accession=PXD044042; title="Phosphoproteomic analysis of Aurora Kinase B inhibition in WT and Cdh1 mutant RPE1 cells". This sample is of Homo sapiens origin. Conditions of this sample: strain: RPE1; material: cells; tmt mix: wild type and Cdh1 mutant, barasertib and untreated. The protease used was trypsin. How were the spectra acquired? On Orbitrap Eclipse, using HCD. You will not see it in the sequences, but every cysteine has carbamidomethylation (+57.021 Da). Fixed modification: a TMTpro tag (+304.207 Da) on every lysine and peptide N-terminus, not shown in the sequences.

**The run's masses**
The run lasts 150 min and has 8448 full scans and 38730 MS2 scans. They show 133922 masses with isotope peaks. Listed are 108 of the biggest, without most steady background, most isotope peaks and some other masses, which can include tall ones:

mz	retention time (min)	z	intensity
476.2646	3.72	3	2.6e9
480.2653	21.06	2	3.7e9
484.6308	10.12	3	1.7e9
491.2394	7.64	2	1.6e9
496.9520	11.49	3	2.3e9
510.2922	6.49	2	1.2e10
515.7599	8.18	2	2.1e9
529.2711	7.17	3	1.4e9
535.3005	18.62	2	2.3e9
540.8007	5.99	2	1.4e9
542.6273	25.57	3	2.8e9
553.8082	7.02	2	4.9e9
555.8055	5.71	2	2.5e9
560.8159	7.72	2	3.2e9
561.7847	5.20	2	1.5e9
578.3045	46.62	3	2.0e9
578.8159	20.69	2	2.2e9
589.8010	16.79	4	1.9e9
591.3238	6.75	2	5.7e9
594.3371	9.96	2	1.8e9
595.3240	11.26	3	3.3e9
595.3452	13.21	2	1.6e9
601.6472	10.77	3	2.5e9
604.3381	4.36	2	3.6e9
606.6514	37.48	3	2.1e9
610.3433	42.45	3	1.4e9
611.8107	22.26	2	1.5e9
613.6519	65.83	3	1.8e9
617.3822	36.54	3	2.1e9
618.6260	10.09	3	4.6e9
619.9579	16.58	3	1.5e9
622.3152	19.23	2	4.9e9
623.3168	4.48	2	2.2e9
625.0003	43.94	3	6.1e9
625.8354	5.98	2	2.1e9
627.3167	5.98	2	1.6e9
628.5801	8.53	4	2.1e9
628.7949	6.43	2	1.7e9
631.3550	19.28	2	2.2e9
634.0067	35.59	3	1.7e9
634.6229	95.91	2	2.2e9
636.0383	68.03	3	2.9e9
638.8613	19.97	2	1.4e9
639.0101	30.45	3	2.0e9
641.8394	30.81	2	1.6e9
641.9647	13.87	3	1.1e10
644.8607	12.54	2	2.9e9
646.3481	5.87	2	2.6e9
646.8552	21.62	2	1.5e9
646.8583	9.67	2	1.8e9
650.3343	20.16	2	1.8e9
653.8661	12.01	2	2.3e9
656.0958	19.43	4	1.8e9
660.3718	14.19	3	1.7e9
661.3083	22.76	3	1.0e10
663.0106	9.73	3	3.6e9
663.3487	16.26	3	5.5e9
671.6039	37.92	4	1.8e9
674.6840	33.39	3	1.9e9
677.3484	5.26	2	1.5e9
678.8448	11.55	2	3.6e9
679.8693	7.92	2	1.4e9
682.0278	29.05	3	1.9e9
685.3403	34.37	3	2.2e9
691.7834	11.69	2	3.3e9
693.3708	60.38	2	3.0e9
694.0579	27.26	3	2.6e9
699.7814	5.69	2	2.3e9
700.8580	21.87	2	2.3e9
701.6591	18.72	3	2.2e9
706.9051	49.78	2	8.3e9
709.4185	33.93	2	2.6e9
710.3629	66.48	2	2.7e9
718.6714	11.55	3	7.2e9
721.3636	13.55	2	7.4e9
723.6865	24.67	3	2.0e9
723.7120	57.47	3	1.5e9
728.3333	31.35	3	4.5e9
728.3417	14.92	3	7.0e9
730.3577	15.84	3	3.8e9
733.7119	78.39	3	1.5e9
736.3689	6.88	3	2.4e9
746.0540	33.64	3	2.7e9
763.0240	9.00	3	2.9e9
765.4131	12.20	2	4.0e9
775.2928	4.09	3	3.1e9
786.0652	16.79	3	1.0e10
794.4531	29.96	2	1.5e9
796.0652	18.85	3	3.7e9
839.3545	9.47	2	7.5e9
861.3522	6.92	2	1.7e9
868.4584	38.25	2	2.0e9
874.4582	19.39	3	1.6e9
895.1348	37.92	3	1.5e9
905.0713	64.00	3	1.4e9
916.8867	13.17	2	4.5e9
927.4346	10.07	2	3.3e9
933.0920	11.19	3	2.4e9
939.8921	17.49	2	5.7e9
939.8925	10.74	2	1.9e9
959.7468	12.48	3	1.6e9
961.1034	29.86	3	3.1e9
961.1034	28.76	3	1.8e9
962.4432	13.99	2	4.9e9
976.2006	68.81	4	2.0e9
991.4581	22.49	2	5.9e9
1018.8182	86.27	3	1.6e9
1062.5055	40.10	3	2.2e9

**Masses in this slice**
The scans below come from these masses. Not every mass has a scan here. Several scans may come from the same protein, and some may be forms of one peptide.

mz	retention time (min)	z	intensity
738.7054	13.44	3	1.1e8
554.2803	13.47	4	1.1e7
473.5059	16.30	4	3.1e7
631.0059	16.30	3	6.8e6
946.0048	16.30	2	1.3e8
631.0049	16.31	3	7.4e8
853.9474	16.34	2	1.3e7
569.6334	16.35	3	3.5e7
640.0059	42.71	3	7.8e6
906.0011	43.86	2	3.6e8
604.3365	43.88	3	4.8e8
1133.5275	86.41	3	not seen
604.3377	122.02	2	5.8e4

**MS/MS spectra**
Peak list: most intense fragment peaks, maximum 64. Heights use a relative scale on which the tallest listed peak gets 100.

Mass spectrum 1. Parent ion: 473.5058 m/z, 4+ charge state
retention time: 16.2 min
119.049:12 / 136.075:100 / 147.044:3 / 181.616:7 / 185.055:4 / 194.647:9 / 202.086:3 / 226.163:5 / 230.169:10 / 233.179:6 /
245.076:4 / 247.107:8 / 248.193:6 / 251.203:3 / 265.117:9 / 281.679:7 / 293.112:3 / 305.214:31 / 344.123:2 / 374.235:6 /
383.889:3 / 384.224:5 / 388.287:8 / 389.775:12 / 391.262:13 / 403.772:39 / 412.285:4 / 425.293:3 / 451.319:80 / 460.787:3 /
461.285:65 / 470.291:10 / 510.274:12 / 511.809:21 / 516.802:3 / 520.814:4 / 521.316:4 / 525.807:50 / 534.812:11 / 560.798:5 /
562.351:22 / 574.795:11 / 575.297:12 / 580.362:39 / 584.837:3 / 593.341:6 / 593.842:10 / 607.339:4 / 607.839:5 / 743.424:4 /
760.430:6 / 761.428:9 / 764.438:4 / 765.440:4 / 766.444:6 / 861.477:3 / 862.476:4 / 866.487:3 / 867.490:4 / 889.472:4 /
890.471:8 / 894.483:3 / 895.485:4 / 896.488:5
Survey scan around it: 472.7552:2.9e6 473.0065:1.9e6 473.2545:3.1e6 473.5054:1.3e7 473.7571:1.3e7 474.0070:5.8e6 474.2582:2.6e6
Ranked matches:
1. S[Phospho]KDEYEK: confident
Fragment assignments: immonium Y = 136.075; y1 = 451.319; b3-H3PO4++ = 461.285; b4-H3PO4++ = 525.807; b2-H3PO4++ = 403.772; y2 = 580.362; cleaved tag = 305.214; y2-H2O = 562.351; b4++ iso1 = 575.297; b3++ = 510.274; b4++ = 574.795; int(EY-CO) = 265.117; y2-H2O++ = 281.679; b5-H3PO4++ iso1 = 607.839; y1++ = 226.163; y3 = 743.424; b5-H3PO4++ = 607.339; int(DE) = 245.076; int(EY) = 293.112

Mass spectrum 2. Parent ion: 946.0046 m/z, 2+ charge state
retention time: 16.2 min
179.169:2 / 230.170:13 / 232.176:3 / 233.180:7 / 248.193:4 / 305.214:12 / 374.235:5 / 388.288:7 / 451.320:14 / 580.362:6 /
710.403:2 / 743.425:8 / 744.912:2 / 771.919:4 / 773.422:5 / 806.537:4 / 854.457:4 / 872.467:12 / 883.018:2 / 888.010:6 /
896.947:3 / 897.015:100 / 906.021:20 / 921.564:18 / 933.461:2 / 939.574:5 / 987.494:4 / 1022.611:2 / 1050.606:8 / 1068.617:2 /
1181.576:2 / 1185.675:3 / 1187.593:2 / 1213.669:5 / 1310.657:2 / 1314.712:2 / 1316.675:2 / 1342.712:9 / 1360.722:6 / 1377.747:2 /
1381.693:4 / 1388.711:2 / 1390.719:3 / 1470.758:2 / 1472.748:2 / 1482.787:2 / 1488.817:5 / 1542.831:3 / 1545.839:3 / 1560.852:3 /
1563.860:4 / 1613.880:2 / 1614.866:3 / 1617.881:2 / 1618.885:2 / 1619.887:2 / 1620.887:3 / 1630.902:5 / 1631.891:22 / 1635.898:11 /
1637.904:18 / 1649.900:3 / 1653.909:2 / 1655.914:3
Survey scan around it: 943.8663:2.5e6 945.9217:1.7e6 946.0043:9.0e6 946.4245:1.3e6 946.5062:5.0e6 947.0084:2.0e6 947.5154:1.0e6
Same neutral mass as scan 1, at another charge and at about the same time. Shared peaks include that scan's y1, y2 and y3.
Ranked matches:
1. S[Phospho]KDEYEK: confident
Fragment assignments: parent-H3PO4++ = 897.015; b3-H3PO4 = 921.564; y1 = 451.320; cleaved tag = 305.214; y4 = 872.467; b6-H3PO4 = 1342.712; y3 = 743.425; b4-H3PO4 = 1050.606; y2 = 580.362; b5-H3PO4 = 1213.669; y4-H2O = 854.457; y5 = 987.494; b2-H3PO4 = 806.537; y6++ = 710.403

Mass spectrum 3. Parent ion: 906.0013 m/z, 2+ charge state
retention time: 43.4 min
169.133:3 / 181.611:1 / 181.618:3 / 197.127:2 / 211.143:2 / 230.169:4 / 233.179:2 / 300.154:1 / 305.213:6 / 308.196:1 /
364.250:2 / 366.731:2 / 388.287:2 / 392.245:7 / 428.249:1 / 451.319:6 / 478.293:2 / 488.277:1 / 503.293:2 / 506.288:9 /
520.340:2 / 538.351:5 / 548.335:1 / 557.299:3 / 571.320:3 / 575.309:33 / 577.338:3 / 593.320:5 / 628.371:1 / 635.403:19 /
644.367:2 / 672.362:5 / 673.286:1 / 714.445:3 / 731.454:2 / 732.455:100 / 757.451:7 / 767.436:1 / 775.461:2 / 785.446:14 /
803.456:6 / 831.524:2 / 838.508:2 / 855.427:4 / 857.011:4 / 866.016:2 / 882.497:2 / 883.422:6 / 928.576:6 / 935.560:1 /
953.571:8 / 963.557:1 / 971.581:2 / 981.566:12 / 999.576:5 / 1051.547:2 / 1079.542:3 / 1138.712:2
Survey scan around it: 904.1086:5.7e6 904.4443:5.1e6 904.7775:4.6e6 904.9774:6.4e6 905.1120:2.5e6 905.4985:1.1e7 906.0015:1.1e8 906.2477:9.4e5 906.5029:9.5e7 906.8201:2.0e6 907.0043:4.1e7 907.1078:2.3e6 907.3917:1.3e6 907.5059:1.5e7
Ranked matches:
1. SNS[Phospho]PLPVPPSK: confident
Fragment assignments: y4 = 732.455; b3-H3PO4 = 575.309; y3 = 635.403; b5-H3PO4 = 785.446; b7-H3PO4 = 981.566; b2 = 506.288; b1 = 392.245; y1 = 451.319; y6 = 928.576; cleaved tag = 305.213; b5 = 883.422; y2 = 538.351; b4-H3PO4 = 672.362; a5 = 855.427; parent-H3PO4++ = 857.011; y4-H2O = 714.445; b7 = 1079.542; int(PV-CO) = 169.133; a7 = 1051.547; y8 = 1138.712; y5 = 831.524; y2-H2O = 520.340; a1 = 364.250; b6-H3PO4 = 882.497; int(PL) = 211.143; int(PV) = 197.127; a2 = 478.293; int(PLP) = 308.196; b3 = 673.286; b2-H2O = 488.277

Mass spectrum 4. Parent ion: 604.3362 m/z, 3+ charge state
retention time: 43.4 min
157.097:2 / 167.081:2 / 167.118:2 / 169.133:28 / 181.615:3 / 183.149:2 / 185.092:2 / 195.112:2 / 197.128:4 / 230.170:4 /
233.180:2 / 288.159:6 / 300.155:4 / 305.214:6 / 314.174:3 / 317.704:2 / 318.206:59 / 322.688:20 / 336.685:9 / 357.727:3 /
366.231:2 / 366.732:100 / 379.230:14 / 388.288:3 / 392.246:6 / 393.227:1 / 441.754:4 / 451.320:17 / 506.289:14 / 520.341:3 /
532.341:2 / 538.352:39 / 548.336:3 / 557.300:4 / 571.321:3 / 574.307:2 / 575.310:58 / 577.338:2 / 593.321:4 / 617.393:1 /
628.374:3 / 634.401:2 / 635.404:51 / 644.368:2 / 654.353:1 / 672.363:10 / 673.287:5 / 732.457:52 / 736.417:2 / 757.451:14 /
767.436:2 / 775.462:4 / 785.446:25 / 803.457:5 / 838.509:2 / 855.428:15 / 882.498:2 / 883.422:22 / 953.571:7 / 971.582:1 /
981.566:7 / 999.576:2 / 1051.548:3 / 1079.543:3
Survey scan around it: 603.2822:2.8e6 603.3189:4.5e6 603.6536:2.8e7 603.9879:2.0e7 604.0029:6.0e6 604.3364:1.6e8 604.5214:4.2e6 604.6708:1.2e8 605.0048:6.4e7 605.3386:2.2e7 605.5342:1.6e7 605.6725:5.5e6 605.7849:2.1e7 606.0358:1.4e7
Same neutral mass as scan 3, in a different charge state and at about the same time. Recurring here: that scan's b2, b3, b5, b7, y1, y2, y3 and y4.
Ranked matches:
1. SNS[Phospho]PLPVPPSK: confident
Fragment assignments: y4++ = 366.732; y3++ = 318.206; b3-H3PO4 = 575.310; y4 = 732.457; y3 = 635.404; y2 = 538.352; int(PV-CO) = 169.133; b5-H3PO4 = 785.446; b5 = 883.422; y1 = 451.320; a5 = 855.428; b2 = 506.289; b4-H3PO4 = 672.363; b7-H3PO4 = 981.566; b1 = 392.246; cleaved tag = 305.214; b3 = 673.287; int(PV) = 197.128; b7 = 1079.543; a7 = 1051.548; y2-H2O = 520.341; y4-H2O++ = 357.727; int(PS) = 185.092; int(PS-CO) = 157.097; int(PS-H2O) = 167.081; int(PP) = 195.112; b6-H3PO4 = 882.498; int(PP-CO) = 167.118; y3-H2O = 617.393

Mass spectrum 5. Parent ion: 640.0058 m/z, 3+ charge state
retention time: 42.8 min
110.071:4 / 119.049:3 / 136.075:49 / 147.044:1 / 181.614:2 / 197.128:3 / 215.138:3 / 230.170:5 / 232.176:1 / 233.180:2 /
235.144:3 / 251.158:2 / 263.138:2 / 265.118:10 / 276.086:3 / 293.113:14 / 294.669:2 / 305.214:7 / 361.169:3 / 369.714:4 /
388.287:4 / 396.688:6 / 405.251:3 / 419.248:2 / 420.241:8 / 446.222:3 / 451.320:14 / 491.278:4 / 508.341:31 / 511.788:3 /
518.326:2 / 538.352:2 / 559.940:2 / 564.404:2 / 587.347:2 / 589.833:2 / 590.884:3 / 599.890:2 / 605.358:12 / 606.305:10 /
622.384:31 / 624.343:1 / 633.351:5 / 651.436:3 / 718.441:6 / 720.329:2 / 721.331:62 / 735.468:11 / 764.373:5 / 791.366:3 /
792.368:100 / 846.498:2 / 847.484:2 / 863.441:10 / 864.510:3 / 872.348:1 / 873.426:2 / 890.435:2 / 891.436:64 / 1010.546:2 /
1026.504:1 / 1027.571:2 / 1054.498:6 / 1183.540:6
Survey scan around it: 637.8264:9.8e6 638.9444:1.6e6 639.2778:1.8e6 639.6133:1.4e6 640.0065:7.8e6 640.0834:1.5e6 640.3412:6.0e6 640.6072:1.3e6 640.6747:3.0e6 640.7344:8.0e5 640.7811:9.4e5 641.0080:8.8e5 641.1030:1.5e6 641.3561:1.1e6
Ranked matches:
1. DADDAVYELNGK: confident
Fragment assignments: b5 = 792.368; b6 = 891.436; b4 = 721.331; immonium Y = 136.075; y2 = 508.341; y3 = 622.384; int(YE) = 293.113; y1 = 451.320; y3-NH3 = 605.358; y4 = 735.468; b3 = 606.305; a6 = 863.441; int(YE-CO) = 265.118; b1 = 420.241; cleaved tag = 305.214; y4-NH3 = 718.441; b7 = 1054.498; b8 = 1183.540; a5 = 764.373; b2 = 491.278; y5 = 864.510; int(VY-CO) = 235.144; y6 = 1027.571; y5-NH3 = 847.484; int(VY) = 263.138; y6-NH3 = 1010.546; y5-H2O = 846.498; b6-H2O = 873.426; a7 = 1026.504

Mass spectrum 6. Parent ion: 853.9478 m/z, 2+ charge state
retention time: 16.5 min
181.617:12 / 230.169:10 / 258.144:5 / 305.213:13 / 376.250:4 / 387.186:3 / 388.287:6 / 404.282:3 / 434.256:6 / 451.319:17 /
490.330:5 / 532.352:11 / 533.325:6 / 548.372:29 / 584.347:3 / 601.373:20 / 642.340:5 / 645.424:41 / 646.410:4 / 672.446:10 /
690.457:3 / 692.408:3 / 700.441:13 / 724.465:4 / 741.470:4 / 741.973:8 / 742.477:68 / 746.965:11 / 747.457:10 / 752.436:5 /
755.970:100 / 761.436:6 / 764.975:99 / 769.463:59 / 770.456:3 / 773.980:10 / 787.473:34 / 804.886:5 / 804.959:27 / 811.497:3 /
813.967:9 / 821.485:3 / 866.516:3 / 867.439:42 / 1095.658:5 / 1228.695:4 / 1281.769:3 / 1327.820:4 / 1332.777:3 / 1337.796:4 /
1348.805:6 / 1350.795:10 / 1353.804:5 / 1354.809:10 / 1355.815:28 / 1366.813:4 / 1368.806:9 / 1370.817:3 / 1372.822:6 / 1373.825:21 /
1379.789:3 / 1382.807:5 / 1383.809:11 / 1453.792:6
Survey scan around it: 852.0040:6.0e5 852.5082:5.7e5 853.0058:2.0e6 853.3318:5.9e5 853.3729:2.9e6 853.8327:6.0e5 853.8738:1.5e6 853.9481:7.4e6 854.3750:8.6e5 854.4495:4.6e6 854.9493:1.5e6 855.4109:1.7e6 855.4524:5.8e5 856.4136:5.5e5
Ranked matches:
1. ARS[Phospho]VS[Phospho]PPPK: confident
Fragment assignments: y4 = 742.477; b5-H3PO4 = 867.439; y3 = 645.424; y2 = 548.372; parent-H3PO4++ = 804.959; b3-H3PO4 = 601.373; y1 = 451.319; b4-H3PO4 = 700.441; cleaved tag = 305.213; b2 = 532.352; y4-H2O = 724.465; b1 = 376.250; y5-H3PO4 = 811.497

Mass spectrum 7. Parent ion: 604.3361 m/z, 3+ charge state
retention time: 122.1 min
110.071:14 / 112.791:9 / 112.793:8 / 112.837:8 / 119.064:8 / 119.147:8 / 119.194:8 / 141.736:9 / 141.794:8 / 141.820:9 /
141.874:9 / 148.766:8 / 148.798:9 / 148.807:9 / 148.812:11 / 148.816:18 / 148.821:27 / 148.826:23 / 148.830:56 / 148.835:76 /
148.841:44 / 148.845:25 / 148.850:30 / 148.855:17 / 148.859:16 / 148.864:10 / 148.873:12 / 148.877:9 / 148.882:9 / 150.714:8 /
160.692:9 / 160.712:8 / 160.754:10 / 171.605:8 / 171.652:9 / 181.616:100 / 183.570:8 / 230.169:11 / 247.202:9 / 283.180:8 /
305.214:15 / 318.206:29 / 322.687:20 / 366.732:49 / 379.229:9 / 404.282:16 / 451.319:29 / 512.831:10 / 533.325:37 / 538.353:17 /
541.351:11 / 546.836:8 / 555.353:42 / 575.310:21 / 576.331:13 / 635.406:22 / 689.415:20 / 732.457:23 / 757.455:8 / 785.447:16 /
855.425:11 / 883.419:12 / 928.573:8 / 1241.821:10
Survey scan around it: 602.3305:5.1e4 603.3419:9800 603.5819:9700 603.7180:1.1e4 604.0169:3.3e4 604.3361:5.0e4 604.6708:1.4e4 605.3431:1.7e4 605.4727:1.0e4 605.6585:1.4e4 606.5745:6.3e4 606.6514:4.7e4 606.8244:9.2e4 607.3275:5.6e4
Same precursor as scan 4, but 79 min later. Recurring here: scan 4's b5, y1, y2, y3, y3++, y4 and y4++.
Ranked matches:
1. SNS[Phospho]PLPVPPSK: fairly confident
Fragment assignments: y4++ = 366.732; y1 = 451.319; y3++ = 318.206; y4 = 732.457; y3 = 635.406; b3-H3PO4 = 575.310; y2 = 538.353; b5-H3PO4 = 785.447; cleaved tag = 305.214; b5 = 883.419; a5 = 855.425; y6 = 928.573

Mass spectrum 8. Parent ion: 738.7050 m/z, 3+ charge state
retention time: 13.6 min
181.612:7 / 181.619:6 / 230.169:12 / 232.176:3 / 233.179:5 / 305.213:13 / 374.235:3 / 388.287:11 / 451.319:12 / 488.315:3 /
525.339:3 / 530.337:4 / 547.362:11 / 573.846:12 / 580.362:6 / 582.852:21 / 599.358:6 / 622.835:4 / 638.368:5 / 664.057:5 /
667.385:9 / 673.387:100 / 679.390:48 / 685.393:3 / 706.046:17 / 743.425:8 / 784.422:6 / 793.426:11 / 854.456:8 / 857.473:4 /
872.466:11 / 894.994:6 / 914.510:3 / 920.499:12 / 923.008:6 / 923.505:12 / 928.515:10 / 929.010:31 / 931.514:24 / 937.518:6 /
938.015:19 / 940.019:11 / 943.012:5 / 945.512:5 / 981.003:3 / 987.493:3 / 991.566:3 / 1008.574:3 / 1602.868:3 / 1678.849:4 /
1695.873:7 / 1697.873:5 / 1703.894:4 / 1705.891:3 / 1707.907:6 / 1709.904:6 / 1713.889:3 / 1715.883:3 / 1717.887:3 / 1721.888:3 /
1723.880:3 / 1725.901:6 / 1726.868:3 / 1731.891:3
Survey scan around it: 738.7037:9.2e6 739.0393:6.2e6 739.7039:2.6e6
Compared with scan 2, this peptide measures about 323.10 Da heavier. Recurring here: scan 2's y1, y2, y3, y4 and y5.
Ranked matches:
1. S[Phospho]RS[Phospho]KDEYEK: fairly confident
Fragment assignments: parent-H3PO4+++ = 706.046; cleaved tag = 305.213; y1 = 451.319; y4 = 872.466; y4-H2O = 854.456; y3 = 743.425; y2 = 580.362; b5-H3PO4++ = 622.835; b2-H3PO4 = 530.337; y5 = 987.493

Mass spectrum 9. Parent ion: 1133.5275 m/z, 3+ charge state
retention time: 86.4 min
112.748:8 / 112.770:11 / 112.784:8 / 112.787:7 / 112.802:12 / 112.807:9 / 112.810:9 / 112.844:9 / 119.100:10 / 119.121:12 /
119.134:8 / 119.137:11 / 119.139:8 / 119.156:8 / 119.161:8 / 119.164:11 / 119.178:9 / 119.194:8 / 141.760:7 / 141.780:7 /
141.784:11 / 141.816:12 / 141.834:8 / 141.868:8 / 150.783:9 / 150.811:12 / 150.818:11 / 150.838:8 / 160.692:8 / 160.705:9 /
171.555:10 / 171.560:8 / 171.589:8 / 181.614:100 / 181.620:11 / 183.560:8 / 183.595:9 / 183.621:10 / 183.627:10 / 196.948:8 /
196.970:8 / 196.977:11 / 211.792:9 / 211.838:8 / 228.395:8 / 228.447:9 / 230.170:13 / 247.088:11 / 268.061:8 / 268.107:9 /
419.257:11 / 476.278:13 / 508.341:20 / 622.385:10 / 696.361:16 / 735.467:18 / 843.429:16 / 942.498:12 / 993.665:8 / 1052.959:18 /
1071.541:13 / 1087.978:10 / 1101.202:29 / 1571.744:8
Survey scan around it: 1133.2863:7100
Compared with scan 5, the neutral mass is about 1480.57 Da heavier. The peaks in common include scan 5's y2, y3 and y4.
Ranked matches:
1. NGYGFVEFEDS[Phospho]RDADDAVYELNGK: leaning
2. NGYGFVEFEDSRDADDAVY[Phospho]ELNGK: doubtful
Same sequence; the site is what is uncertain.
Fragment assignments (top candidate): y2 = 508.341; y4 = 735.467; b5 = 843.429; b4 = 696.361; b2 = 476.278; b7 = 1071.541; b6 = 942.498; b1 = 419.257; b17-H3PO4++ = 1087.978; y3 = 622.385

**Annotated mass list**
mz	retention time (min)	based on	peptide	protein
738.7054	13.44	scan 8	S[Phospho]RS[Phospho]KDEYEK	SRSF6
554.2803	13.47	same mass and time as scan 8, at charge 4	S[Phospho]RS[Phospho]KDEYEK	SRSF6
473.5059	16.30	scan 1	S[Phospho]KDEYEK	SRSF6
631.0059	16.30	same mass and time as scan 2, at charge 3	S[Phospho]KDEYEK	SRSF6
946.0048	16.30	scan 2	S[Phospho]KDEYEK	SRSF6
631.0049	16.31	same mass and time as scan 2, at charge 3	S[Phospho]KDEYEK	SRSF6
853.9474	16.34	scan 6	ARS[Phospho]VS[Phospho]PPPK	SRSF6
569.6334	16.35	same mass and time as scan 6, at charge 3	ARS[Phospho]VS[Phospho]PPPK	SRSF6
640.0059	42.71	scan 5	DADDAVYELNGK	SRSF6 (or a close relative)
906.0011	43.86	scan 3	SNS[Phospho]PLPVPPSK	SRSF6
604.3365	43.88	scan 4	SNS[Phospho]PLPVPPSK	SRSF6
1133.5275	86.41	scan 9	NGYGFVEFEDS[Phospho]RDADDAVYELNGK (site uncertain)	SRSF6
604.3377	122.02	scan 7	SNS[Phospho]PLPVPPSK	SRSF6

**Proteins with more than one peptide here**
- Scans 1, 2, 3, 4, 5, 6, 7, 8 and 9: 6 peptides of Serine/arginine-rich splicing factor 6 (SRSF6, Q13247). These scans cover residues 35-58, 263-271 and 301-320 of its 344 residues. 1 of the peptides could also come from a close relative.